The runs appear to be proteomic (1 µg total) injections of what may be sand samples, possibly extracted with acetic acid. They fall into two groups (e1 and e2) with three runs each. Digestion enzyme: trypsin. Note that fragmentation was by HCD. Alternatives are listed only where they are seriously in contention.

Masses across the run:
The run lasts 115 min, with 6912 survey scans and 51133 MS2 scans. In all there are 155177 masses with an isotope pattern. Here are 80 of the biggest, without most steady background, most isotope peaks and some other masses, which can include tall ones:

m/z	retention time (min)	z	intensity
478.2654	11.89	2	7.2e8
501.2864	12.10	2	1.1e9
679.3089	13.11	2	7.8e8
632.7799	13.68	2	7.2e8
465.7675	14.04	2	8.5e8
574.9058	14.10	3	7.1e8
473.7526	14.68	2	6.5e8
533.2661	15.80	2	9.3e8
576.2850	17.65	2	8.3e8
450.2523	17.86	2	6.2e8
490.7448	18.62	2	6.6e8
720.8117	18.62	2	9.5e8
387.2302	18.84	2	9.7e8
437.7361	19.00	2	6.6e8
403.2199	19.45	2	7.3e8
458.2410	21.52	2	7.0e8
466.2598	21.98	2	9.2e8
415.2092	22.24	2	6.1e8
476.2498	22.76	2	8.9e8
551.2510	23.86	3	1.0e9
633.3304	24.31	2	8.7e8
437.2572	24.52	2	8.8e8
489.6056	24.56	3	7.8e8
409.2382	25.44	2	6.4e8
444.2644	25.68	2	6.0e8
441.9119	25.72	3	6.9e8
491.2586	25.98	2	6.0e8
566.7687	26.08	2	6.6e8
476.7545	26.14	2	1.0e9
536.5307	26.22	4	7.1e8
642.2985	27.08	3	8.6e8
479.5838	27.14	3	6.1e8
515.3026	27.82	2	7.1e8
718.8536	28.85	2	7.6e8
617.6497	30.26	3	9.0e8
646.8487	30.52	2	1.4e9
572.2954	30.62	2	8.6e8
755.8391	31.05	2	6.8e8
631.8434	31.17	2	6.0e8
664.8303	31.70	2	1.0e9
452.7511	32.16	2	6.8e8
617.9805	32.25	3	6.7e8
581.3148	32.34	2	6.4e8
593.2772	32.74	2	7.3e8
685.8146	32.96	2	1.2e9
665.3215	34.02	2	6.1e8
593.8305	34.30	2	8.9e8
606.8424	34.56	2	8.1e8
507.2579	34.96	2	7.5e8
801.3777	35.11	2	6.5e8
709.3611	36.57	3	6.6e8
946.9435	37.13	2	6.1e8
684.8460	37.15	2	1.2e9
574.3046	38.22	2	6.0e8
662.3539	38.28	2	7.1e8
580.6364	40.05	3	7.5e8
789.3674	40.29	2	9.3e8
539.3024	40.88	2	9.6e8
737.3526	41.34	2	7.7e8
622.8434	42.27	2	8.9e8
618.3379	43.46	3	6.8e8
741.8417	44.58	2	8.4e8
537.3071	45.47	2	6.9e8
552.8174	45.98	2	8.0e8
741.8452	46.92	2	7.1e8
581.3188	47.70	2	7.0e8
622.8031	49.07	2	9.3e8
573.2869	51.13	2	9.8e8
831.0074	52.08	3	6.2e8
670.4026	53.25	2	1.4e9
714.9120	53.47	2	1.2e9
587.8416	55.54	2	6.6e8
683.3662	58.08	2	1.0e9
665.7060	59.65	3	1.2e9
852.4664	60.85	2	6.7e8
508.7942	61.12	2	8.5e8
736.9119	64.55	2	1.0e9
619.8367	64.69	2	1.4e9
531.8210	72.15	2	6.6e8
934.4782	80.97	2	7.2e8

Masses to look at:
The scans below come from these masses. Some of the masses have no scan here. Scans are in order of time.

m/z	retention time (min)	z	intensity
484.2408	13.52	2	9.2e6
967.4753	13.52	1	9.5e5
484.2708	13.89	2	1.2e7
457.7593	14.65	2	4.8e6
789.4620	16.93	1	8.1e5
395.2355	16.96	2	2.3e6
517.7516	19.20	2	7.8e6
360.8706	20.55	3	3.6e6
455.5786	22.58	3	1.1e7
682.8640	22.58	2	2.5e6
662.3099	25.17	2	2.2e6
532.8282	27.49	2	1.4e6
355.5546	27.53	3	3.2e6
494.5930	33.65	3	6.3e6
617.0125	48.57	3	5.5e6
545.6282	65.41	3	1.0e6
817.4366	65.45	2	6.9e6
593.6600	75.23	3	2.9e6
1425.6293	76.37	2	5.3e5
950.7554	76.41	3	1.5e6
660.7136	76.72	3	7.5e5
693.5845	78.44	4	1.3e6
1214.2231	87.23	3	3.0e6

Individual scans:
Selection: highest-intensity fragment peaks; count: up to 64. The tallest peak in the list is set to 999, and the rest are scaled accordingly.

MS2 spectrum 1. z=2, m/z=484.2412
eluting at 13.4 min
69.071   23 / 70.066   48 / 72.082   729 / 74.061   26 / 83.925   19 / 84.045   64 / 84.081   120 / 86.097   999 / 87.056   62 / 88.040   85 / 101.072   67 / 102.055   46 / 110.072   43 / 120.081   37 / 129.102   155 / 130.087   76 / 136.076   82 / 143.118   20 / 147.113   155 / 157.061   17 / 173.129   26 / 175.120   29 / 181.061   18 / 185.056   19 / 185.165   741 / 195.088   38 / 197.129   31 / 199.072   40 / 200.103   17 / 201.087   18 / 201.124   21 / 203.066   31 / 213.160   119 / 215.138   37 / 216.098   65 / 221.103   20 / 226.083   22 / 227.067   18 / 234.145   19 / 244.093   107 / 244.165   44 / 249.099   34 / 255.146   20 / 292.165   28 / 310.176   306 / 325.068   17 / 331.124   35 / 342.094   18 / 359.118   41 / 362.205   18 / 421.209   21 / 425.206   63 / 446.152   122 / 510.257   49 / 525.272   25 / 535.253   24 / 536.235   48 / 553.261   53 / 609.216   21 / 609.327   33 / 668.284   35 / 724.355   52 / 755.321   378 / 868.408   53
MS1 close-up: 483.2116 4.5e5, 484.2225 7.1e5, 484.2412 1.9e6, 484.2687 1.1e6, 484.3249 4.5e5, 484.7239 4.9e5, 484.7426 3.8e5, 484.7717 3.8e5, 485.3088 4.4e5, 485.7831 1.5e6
Peak identities:
m/z 147.113: y1
m/z 310.176: y2
m/z 425.206: y3
m/z 553.261: y4
m/z 668.284: y5
m/z 755.321: y6
m/z 868.408: y7
m/z 213.160: b2
m/z 129.102: y1-H2O
m/z 130.087: y1-NH3
m/z 292.165: y2-H2O
m/z 535.253: y4-H2O
m/z 536.235: y4-NH3
m/z 525.272: b5-H2O
m/z 185.165: a2
m/z 173.129: IS-CO internal
m/z 185.056: SD-H2O internal
m/z 201.124: IS internal
m/z 203.066: SD internal
m/z 216.098: DQ-CO internal
m/z 244.093: DQ internal
m/z 331.124: SDQ internal
m/z 359.118: DQD internal
m/z 446.152: SDQD internal
m/z 72.082: V immonium
m/z 84.045: Q-NH3 immonium
m/z 84.081: K-NH3 immonium
m/z 86.097: L/I immonium
m/z 88.040: D immonium
m/z 101.072: Q immonium
m/z 136.076: Y immonium
Putative IDs: {"VISDQDYK": "99%"}

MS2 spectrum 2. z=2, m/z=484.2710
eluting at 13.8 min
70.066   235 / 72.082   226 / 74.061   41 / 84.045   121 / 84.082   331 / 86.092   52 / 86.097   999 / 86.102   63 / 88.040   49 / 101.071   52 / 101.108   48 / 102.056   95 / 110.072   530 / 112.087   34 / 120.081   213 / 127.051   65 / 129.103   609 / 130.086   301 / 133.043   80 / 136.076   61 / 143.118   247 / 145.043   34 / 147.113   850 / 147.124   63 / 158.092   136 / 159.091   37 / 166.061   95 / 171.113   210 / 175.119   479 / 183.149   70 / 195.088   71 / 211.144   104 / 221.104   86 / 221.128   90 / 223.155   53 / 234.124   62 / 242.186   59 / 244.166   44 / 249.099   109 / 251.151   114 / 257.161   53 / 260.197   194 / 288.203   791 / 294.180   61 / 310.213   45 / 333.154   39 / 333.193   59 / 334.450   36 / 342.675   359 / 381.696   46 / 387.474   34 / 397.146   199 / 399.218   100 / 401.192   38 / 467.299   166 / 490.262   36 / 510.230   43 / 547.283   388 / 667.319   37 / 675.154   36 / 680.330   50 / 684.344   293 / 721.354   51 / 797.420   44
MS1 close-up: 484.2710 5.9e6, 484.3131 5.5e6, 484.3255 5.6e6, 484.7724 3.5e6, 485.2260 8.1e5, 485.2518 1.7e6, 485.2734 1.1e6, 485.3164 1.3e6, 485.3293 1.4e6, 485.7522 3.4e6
Peak identities:
m/z 175.119: y1
m/z 288.203: y2
m/z 490.262: y4
m/z 547.283: y5
m/z 684.344: y6
m/z 342.675: y6++
m/z 797.420: y7
m/z 399.218: y7++
m/z 171.113: b2
m/z 680.330: b7
m/z 158.092: y1-NH3
m/z 667.319: y6-NH3
m/z 143.118: a2
m/z 195.088: HG internal
m/z 223.155: IH-CO internal
m/z 251.151: IH internal
m/z 397.146: HGSD internal
m/z 72.082: V immonium
m/z 86.097: L/I immonium
m/z 88.040: D immonium
m/z 110.072: H immonium
m/z 112.087: R-NH3 immonium
Putative IDs: {"AVIHGSDLR": "99%"}

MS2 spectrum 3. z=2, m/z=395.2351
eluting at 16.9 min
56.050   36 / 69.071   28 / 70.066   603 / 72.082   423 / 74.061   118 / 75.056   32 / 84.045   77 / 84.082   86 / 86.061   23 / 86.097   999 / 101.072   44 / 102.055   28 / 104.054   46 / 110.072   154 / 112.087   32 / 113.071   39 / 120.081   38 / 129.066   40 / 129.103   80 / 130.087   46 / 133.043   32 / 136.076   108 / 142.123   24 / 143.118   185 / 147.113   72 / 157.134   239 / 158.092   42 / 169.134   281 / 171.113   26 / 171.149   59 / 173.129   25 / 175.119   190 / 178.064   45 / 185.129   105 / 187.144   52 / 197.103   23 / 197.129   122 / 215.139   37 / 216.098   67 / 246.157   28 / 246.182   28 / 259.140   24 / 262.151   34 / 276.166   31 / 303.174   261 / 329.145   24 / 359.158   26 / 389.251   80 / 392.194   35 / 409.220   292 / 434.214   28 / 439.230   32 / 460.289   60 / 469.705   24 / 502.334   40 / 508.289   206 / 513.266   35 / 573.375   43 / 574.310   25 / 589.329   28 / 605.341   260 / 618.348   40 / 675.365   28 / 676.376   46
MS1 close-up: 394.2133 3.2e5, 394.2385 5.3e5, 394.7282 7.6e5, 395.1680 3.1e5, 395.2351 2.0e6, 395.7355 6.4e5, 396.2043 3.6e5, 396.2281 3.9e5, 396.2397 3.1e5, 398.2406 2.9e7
Peak identities:
m/z 175.119: y1
m/z 246.157: y2
m/z 409.220: y3
m/z 508.289: y4
m/z 605.341: y5
m/z 303.174: y5++
m/z 676.376: y6
m/z 185.129: b2
m/z 158.092: y1-NH3
m/z 392.194: y3-NH3
m/z 157.134: a2
m/z 169.134: PV-CO internal
m/z 197.129: PV internal
m/z 70.066: P immonium
m/z 72.082: V immonium
m/z 86.097: L/I immonium
m/z 112.087: R-NH3 immonium
m/z 136.076: Y immonium
Putative IDs: {"IAPVYAR": "99%"}

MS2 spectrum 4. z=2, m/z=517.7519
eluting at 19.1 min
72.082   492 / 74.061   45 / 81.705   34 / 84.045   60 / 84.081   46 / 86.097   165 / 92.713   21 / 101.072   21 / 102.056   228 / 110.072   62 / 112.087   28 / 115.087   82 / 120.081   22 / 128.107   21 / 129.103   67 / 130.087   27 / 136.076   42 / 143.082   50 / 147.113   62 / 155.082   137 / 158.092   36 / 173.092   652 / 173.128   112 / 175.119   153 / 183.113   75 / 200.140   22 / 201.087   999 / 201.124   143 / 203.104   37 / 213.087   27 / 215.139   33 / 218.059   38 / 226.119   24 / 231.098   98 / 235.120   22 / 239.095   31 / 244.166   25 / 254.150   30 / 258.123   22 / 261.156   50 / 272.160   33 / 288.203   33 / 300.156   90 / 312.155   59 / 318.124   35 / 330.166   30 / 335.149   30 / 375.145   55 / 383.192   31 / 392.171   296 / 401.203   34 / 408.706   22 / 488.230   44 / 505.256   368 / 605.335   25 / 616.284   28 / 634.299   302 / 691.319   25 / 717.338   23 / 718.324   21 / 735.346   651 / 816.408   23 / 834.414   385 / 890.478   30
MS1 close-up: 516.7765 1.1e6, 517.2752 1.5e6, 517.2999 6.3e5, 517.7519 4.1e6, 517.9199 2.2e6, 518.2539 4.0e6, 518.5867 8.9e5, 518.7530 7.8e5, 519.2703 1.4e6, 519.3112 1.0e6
Peak identities:
m/z 175.119: y1
m/z 335.149: y2
m/z 392.171: y3
m/z 505.256: y4
m/z 634.299: y5
m/z 735.346: y6
m/z 834.414: y7
m/z 201.087: b2
m/z 300.156: b3
m/z 401.203: b4
m/z 158.092: y1-NH3
m/z 318.124: y2-NH3
m/z 375.145: y3-NH3
m/z 488.230: y4-NH3
m/z 616.284: y5-H2O
m/z 717.338: y6-H2O
m/z 718.324: y6-NH3
m/z 816.408: y7-H2O
m/z 408.706: y7-H2O++
m/z 383.192: b4-H2O
m/z 173.092: a2
m/z 272.160: a3
m/z 173.128: VT-CO internal
m/z 183.113: VT-H2O internal
m/z 201.124: VT internal
m/z 203.104: TE-CO internal
m/z 213.087: TE-H2O internal
m/z 218.059: GC[+57.0215] internal
m/z 231.098: TE internal
m/z 312.155: EVT-H2O internal
m/z 330.166: EVT internal
m/z 72.082: V immonium
m/z 74.061: T immonium
m/z 84.045: E-H2O immonium
m/z 86.097: L/I immonium
m/z 102.056: E immonium
m/z 112.087: R-NH3 immonium
Putative IDs: {"AEVTELGC[+57.0215]R": "99%"}

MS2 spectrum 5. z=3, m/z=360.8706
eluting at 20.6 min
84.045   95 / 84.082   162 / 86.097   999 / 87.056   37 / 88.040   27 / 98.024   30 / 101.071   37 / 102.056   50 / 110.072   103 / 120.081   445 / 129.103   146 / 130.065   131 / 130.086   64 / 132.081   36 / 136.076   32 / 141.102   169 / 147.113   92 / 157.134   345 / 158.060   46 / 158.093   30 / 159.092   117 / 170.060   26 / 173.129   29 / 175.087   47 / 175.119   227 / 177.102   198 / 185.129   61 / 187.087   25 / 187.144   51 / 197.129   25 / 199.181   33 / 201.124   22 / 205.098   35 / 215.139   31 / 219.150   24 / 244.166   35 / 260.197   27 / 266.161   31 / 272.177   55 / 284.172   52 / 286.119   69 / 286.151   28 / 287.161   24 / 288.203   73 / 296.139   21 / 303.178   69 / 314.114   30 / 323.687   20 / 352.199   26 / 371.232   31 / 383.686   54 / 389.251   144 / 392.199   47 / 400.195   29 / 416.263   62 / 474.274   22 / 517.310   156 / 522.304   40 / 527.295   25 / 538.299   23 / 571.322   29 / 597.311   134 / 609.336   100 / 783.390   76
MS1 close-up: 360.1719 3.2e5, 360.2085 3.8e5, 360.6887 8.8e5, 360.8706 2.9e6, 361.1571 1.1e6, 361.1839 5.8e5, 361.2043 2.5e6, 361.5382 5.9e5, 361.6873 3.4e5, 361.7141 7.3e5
Peak identities:
m/z 147.113: y1
m/z 284.172: y2
m/z 597.311: y5
m/z 783.390: y6
m/z 392.199: y6++
m/z 185.129: b2
m/z 129.103: y1-H2O
m/z 130.086: y1-NH3
m/z 266.161: y2-H2O
m/z 383.686: y6-NH3++
m/z 157.134: a2
m/z 84.045: Q-NH3 immonium
m/z 84.082: K-NH3 immonium
m/z 86.097: L/I immonium
m/z 101.071: Q immonium
m/z 110.072: H immonium
m/z 159.092: W immonium
Putative IDs: {"AIIWGQQHK": "99%"}

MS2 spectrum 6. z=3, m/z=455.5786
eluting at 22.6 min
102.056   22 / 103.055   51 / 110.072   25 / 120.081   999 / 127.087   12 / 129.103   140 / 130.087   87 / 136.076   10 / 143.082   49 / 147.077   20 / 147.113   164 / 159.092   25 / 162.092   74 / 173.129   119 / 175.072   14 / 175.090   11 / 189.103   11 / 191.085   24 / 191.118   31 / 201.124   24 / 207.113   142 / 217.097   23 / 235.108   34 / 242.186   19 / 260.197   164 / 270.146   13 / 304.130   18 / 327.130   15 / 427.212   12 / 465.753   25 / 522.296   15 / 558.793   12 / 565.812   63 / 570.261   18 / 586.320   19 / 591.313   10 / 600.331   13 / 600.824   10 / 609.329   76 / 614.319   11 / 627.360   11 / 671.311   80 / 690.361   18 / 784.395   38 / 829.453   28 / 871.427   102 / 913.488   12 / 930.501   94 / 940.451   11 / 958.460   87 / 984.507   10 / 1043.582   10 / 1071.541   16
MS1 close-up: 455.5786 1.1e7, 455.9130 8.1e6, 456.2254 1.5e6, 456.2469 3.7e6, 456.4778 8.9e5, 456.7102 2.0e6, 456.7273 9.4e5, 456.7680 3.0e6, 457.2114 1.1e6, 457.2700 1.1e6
Peak identities:
m/z 147.113: y1
m/z 260.197: y2
m/z 586.320: y5
m/z 829.453: y7
m/z 930.501: y8
m/z 465.753: y8++
m/z 1043.582: y9
m/z 522.296: y9++
m/z 565.812: y10++
m/z 609.329: y11++
m/z 235.108: b2
m/z 129.103: y1-H2O
m/z 130.087: y1-NH3
m/z 242.186: y2-H2O
m/z 217.097: b2-H2O
m/z 304.130: b3-H2O
m/z 207.113: a2
m/z 147.077: SS-CO internal
m/z 173.129: SI-CO internal
m/z 175.072: SS internal
m/z 201.124: SI internal
m/z 327.130: PND internal
m/z 120.081: F immonium
Putative IDs: {"FSSITSRPNDLK": "99%"}

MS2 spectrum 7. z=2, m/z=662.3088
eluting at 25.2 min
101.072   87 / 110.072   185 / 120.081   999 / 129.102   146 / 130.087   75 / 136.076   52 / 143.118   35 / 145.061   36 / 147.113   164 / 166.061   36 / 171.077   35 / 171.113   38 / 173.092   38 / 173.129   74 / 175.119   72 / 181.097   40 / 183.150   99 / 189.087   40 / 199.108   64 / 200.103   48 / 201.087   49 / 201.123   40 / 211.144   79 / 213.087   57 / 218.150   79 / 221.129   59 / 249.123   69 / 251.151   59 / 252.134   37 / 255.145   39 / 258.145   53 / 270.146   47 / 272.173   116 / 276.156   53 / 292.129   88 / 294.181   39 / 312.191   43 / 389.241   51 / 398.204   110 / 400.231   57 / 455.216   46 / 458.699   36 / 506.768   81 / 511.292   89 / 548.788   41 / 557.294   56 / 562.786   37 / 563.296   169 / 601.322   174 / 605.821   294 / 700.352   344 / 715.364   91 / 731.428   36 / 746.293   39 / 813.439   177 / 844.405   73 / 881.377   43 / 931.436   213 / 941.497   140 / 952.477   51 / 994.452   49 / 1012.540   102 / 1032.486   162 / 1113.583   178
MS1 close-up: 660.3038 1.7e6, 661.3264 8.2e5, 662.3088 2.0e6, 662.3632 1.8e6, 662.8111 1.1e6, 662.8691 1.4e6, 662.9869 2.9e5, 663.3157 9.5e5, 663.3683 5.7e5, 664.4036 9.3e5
Peak identities:
m/z 147.113: y1
m/z 276.156: y2
m/z 389.241: y3
m/z 601.322: y5
m/z 715.364: y6
m/z 844.405: y7
m/z 931.436: y8
m/z 1032.486: y9
m/z 145.061: b2
m/z 292.129: b3
m/z 129.102: y1-H2O
m/z 130.087: y1-NH3
m/z 258.145: y2-H2O
m/z 455.216: PDIE internal
m/z 120.081: F immonium
Putative IDs: {"SGFTSENPDIEK": "99%"}
Looks chimeric with: LPTAQIHYQPR (2+), giving y1 175.119, b2 211.144, y2 272.173, b3 312.191, y3 400.231, b5 511.292, y4 563.296, y5 700.352, y6 813.439, y7 941.497, y8 1012.540, y9 1113.583

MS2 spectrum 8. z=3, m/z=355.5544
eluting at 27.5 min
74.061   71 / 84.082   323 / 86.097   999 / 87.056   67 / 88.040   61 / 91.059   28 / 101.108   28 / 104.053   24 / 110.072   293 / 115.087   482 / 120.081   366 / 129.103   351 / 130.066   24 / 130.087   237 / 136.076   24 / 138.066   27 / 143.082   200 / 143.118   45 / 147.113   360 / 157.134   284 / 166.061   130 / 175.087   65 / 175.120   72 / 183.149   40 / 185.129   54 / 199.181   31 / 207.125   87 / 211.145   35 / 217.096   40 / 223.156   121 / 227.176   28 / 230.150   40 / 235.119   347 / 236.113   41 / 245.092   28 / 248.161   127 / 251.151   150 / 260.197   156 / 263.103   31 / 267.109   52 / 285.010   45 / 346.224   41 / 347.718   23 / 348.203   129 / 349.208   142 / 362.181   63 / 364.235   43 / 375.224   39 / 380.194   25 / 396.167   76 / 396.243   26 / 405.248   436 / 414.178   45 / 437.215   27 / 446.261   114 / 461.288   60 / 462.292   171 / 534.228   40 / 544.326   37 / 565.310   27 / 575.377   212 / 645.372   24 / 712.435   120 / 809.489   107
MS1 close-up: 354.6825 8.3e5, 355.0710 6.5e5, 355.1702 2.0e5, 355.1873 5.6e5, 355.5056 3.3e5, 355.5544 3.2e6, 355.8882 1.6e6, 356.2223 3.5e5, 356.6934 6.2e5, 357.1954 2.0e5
Peak identities:
m/z 147.113: y1
m/z 74.061: y1++
m/z 248.161: y2
m/z 349.208: y3
m/z 462.292: y4
m/z 575.377: y5
m/z 712.435: y6
m/z 809.489: y7
m/z 405.248: y7++
m/z 143.082: b2
m/z 129.103: y1-H2O
m/z 130.087: y1-NH3
m/z 230.150: y2-H2O
m/z 347.718: y6-H2O++
m/z 396.243: y7-H2O++
m/z 115.087: a2
m/z 157.134: AL-CO internal
m/z 183.149: LP-CO internal
m/z 185.129: AL internal
m/z 199.181: II-CO internal
m/z 207.125: PH-CO internal
m/z 211.145: LP internal
m/z 223.156: HI-CO internal
m/z 227.176: II internal
m/z 235.119: PH internal
m/z 251.151: HI internal
m/z 348.203: LPH internal
m/z 364.235: HII internal
m/z 461.288: LPHI internal
m/z 84.082: K-NH3 immonium
m/z 86.097: L/I immonium
m/z 101.108: K immonium
m/z 110.072: H immonium
Putative IDs: {"AALPHIITTK": "99%"}

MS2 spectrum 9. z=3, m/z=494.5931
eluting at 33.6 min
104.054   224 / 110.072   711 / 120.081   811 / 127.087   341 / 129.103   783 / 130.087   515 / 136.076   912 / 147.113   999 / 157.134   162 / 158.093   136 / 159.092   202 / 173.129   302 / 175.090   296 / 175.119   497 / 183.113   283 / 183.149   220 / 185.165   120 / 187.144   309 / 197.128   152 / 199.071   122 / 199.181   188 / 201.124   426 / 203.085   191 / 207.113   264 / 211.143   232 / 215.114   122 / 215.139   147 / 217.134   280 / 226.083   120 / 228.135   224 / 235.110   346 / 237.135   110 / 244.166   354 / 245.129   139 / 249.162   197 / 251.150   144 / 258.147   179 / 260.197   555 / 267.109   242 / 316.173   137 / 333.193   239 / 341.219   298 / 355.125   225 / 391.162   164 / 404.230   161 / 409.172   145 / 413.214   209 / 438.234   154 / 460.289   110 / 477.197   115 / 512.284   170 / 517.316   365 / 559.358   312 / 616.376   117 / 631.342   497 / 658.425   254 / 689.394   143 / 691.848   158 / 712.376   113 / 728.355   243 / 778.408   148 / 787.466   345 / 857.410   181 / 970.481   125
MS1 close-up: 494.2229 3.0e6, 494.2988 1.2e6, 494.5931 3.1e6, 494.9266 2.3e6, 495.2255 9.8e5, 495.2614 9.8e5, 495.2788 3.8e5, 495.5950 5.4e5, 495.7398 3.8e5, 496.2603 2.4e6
Peak identities:
m/z 147.113: y1
m/z 413.214: y3
m/z 207.113: y3++
m/z 512.284: y4
m/z 691.848: y11++
m/z 728.355: b6
m/z 857.410: b7
m/z 970.481: b8
m/z 129.103: y1-H2O
m/z 130.087: y1-NH3
m/z 258.147: y2-H2O
m/z 110.072: H immonium
Putative IDs: {"VDRLEDELVHEK": "99%"}

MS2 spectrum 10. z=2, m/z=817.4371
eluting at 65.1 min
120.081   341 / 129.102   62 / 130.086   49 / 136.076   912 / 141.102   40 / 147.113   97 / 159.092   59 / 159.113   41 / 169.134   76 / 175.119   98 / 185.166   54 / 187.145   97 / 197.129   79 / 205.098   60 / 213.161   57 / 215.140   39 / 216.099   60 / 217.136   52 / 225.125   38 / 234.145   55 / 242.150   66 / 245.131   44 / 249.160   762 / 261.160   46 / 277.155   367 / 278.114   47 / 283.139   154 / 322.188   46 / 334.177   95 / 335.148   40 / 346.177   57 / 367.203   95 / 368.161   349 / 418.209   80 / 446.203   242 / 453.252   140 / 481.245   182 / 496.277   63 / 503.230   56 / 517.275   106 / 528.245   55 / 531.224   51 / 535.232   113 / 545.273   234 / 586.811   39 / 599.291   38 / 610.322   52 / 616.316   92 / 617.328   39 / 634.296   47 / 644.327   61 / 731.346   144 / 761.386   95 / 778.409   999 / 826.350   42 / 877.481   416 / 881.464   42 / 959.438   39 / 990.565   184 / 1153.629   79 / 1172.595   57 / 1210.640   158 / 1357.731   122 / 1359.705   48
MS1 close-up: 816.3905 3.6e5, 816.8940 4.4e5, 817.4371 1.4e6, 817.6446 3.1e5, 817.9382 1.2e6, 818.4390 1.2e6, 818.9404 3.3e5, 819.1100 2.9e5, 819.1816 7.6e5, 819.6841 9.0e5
Peak identities:
m/z 147.113: y1
m/z 234.145: y2
m/z 496.277: y4
m/z 610.322: y5
m/z 778.409: y7
m/z 877.481: y8
m/z 990.565: y9
m/z 1153.629: y10
m/z 1210.640: y11
m/z 1357.731: y12
m/z 277.155: b2
m/z 481.245: b4
m/z 129.102: y1-H2O
m/z 130.086: y1-NH3
m/z 761.386: y7-NH3
m/z 249.160: a2
m/z 453.252: a4
m/z 169.134: VP-CO internal
m/z 185.166: IV-CO internal
m/z 197.129: VP internal
m/z 205.098: FG internal
m/z 213.161: IV internal
m/z 261.160: IF internal
m/z 278.114: NY internal
m/z 283.139: PAN internal
m/z 334.177: GYI internal
m/z 368.161: FGY internal
m/z 446.203: PANY internal
m/z 545.273: PANYV internal
m/z 120.081: F immonium
m/z 136.076: Y immonium
Putative IDs: {"YIFGYIVPANYVSK": "99%"}

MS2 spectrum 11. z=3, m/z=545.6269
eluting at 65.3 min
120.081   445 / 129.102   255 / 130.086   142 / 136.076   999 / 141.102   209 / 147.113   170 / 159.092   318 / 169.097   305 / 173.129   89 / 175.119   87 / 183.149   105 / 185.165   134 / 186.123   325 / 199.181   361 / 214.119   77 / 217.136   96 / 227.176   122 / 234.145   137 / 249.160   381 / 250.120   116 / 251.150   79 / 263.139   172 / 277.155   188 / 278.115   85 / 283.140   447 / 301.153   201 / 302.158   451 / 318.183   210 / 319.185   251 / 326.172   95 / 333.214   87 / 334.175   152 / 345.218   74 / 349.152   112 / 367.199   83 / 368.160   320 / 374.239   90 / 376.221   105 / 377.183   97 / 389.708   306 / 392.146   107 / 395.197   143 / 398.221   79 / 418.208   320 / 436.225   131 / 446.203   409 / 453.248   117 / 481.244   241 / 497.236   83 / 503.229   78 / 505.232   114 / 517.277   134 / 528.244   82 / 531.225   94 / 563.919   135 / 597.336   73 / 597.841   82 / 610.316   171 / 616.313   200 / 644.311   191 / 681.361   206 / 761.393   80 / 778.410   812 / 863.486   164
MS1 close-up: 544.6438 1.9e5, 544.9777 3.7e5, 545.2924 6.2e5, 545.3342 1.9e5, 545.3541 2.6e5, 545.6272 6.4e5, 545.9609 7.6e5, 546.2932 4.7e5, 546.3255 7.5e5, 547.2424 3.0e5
Peak identities:
m/z 147.113: y1
m/z 234.145: y2
m/z 333.214: y3
m/z 610.316: y5
m/z 681.361: y6
m/z 778.410: y7
m/z 389.708: y7++
m/z 277.155: b2
m/z 481.244: b4
m/z 644.311: b5
m/z 129.102: y1-H2O
m/z 130.086: y1-NH3
m/z 761.393: y7-NH3
m/z 249.160: a2
m/z 453.248: a4
m/z 616.313: a5
m/z 283.140: PAN internal
m/z 318.183: IFG internal
m/z 334.175: GYI internal
m/z 349.152: ANY internal
m/z 368.160: FGY internal
m/z 376.221: YIV internal
m/z 377.183: NYV internal
m/z 446.203: PANY internal
m/z 120.081: F immonium
m/z 136.076: Y immonium
Putative IDs: {"YIFGYIVPANYVSK with an M+1 precursor": "99%"}

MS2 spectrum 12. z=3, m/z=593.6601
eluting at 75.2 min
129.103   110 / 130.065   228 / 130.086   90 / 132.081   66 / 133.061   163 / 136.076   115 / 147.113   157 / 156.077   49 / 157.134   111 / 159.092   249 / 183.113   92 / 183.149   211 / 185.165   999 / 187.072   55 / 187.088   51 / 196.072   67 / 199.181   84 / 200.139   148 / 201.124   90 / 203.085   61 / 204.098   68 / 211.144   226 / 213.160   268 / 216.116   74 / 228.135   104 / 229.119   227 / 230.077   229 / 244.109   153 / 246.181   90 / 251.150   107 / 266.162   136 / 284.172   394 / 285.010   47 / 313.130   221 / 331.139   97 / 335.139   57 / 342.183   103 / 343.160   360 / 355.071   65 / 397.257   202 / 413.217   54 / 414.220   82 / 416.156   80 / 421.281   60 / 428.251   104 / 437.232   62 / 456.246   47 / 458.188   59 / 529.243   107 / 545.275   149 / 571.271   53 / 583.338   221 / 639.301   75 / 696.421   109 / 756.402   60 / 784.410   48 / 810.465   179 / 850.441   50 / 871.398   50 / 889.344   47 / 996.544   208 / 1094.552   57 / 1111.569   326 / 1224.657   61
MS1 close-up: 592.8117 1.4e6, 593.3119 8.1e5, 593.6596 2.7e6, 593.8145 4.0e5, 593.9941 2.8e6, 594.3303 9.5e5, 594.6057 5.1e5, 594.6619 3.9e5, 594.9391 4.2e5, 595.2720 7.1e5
Peak identities:
m/z 147.113: y1
m/z 284.172: y2
m/z 397.257: y3
m/z 583.338: y4
m/z 696.421: y5
m/z 810.465: y6
m/z 996.544: y7
m/z 1111.569: y8
m/z 1224.657: y9
m/z 213.160: b2
m/z 129.103: y1-H2O
m/z 130.086: y1-NH3
m/z 266.162: y2-H2O
m/z 1094.552: y8-NH3
m/z 185.165: a2
m/z 200.139: NI-CO internal
m/z 201.124: LD-CO internal
m/z 228.135: NI internal
m/z 229.119: LD internal
m/z 230.077: DN internal
m/z 251.150: LH internal
m/z 343.160: LDN internal
m/z 416.156: DWN internal
m/z 437.232: WLH internal
m/z 456.246: ILDN internal
m/z 458.188: DNID internal
m/z 529.243: NIDW internal
m/z 159.092: W immonium
Putative IDs: {"VILDNIDWNLWLHK": "99%"}

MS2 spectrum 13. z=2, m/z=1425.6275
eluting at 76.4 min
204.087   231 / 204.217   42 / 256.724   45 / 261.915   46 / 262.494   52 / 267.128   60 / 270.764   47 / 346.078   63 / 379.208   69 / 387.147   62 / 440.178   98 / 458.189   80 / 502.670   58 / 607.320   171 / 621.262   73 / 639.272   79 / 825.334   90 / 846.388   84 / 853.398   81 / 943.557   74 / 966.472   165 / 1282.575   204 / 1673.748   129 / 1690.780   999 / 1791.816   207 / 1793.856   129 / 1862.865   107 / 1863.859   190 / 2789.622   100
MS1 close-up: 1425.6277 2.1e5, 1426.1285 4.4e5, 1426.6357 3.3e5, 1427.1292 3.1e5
Peak identities:
m/z 379.208: y3
m/z 607.320: y5
m/z 853.398: y7
m/z 966.472: y8
m/z 1282.575: y11
m/z 1690.780: y15
m/z 1791.816: y16
m/z 1862.865: y17
m/z 639.272: b6
m/z 825.334: b8
m/z 1673.748: y15-NH3
m/z 387.147: b4-H2O
m/z 458.189: b5-H2O
m/z 621.262: b6-H2O
m/z 1863.859: y17 isotope
Putative IDs: {"ESSTAYDAYATPPVDSNDLMDEVFGR": "90%"}

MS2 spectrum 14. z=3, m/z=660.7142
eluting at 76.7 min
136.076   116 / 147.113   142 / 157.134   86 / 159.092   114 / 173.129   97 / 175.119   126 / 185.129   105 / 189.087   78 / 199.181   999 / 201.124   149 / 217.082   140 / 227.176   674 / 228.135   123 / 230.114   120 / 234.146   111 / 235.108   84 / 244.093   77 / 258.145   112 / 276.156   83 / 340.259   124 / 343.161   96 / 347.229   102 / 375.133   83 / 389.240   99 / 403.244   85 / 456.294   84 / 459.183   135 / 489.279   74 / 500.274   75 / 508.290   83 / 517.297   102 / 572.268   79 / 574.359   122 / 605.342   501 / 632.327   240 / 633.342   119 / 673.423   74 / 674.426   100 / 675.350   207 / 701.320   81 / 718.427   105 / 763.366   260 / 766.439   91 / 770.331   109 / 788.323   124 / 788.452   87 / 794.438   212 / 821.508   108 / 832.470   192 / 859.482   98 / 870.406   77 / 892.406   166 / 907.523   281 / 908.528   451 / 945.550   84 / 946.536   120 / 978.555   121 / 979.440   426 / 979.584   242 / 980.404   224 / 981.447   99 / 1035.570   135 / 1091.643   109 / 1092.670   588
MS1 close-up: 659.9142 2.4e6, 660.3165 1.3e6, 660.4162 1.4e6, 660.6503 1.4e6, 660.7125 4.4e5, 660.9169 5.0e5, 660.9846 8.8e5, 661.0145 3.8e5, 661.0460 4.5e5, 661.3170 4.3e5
Peak identities:
m/z 175.119: y1
m/z 508.290: y4
m/z 605.342: y5
m/z 718.427: y6
m/z 832.470: y7
m/z 945.550: y8
m/z 403.244: b3
m/z 794.438: b6
m/z 907.523: b7
m/z 1035.570: b8
m/z 766.439: a6
m/z 136.076: Y immonium
Putative IDs: {"VFRPFFIQLNLPYAVR": "99%"}
Looks chimeric with: TQNDLESVISEMDQLEK (3+), giving y1 147.113, b2 230.114, y2 276.156, y3 389.240, b4 459.183, y4 517.297, b5 572.268, y5 632.327, y6 763.366, y7 892.406, y8 979.440

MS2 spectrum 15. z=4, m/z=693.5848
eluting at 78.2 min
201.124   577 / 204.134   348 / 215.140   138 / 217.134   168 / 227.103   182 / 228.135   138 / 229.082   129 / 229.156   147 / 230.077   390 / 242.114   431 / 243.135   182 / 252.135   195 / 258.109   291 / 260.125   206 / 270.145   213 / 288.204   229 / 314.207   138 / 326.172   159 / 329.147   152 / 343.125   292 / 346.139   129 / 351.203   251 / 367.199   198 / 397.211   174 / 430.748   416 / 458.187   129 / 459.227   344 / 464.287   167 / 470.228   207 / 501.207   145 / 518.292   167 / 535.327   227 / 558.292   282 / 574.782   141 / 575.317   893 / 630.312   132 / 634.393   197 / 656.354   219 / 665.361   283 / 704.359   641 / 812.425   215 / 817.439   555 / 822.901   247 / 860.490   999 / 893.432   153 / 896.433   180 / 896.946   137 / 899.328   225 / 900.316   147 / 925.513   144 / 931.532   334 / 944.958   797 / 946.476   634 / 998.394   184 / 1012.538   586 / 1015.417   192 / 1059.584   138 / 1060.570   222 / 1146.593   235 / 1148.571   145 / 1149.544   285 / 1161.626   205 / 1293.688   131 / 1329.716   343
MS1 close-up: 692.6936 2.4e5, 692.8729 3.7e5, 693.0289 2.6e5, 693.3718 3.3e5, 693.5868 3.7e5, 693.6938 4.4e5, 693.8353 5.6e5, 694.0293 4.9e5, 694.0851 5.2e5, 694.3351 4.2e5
Peak identities:
m/z 204.134: y2
m/z 351.203: y3
m/z 464.287: y4
m/z 535.327: y5
m/z 634.393: y6
m/z 860.490: y8
m/z 430.748: y8++
m/z 931.532: y9
m/z 1060.570: y10
m/z 1161.626: y11
m/z 1329.716: y13
m/z 665.361: y13++
m/z 229.082: b2
m/z 343.125: b3
m/z 1015.417: b9
m/z 518.292: y5-NH3
m/z 656.354: y13-H2O++
m/z 899.328: b8-NH3
m/z 998.394: b9-NH3
m/z 252.135: PAT-H2O internal
m/z 258.109: ADA internal
m/z 270.145: PAT internal
m/z 326.172: PEV internal
m/z 329.147: ADAA internal
m/z 397.211: APEV internal
m/z 470.228: PATEA internal
Putative IDs: {"[+42.0106]-ADNWGSENVVADAAPATEAPEVALFGK": "99%"}

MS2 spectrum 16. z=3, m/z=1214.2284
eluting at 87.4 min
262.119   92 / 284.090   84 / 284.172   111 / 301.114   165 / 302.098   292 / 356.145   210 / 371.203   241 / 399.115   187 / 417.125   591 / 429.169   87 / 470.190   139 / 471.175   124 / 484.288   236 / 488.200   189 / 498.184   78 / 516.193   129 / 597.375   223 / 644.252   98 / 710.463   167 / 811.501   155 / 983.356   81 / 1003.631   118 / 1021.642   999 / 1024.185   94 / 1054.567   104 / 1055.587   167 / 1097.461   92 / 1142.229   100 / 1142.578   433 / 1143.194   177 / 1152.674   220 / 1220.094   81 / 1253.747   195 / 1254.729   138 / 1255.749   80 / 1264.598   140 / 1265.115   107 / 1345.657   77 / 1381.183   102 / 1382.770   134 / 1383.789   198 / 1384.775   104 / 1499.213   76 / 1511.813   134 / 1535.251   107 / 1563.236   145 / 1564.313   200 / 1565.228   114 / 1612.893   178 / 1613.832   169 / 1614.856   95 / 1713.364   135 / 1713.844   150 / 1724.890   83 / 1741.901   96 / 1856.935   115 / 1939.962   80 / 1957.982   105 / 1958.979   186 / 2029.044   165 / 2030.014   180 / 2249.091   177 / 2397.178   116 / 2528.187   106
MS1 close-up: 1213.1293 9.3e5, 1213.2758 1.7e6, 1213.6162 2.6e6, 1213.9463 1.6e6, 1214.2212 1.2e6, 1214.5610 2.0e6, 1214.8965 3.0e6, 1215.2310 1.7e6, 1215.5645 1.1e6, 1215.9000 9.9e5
Peak identities:
m/z 284.172: y2
m/z 371.203: y3
m/z 484.288: y4
m/z 597.375: y5
m/z 710.463: y6
m/z 811.501: y7
m/z 1021.642: y9
m/z 1152.674: y10
m/z 1382.770: y12
m/z 1511.813: y13
m/z 1741.901: y15
m/z 1856.935: y16
m/z 1957.982: y17
m/z 2249.091: y20
m/z 1499.213: y27++
m/z 1563.236: y29++
m/z 302.098: b3
m/z 417.125: b4
m/z 516.193: b5
m/z 644.252: b7
m/z 1003.631: y9-H2O
m/z 1724.890: y15-NH3
m/z 1939.962: y17-H2O
m/z 284.090: b3-H2O
m/z 399.115: b4-H2O
m/z 498.184: b5-H2O
m/z 488.200: a5
m/z 301.114: GDQ internal
m/z 1958.979: y17 isotope
Putative IDs: {"DGEDVGAGDQGIMFGYATDETEETMPLTLILSHK": "99%"}

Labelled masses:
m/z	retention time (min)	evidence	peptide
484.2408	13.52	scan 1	VISDQDYK
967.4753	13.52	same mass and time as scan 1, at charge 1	VISDQDYK
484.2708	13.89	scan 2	AVIHGSDLR
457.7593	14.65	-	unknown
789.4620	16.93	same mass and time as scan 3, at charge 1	IAPVYAR
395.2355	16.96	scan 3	IAPVYAR
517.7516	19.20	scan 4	AEVTELGC[+57.0215]R
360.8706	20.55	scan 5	AIIWGQQHK
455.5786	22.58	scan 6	FSSITSRPNDLK
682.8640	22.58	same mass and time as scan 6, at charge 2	FSSITSRPNDLK
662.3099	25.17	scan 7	SGFTSENPDIEK
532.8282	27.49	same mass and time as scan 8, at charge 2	AALPHIITTK
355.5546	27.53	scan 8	AALPHIITTK
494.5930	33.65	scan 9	VDRLEDELVHEK
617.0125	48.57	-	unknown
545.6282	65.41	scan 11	YIFGYIVPANYVSK with an M+1 precursor
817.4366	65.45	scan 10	YIFGYIVPANYVSK
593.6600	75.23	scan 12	VILDNIDWNLWLHK
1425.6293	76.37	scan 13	ESSTAYDAYATPPVDSNDLMDEVFGR
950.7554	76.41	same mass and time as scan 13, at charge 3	ESSTAYDAYATPPVDSNDLMDEVFGR
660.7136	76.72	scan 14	VFRPFFIQLNLPYAVR
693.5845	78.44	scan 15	[+42.0106]-ADNWGSENVVADAAPATEAPEVALFGK
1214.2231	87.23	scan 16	DGEDVGAGDQGIMFGYATDETEETMPLTLILSHK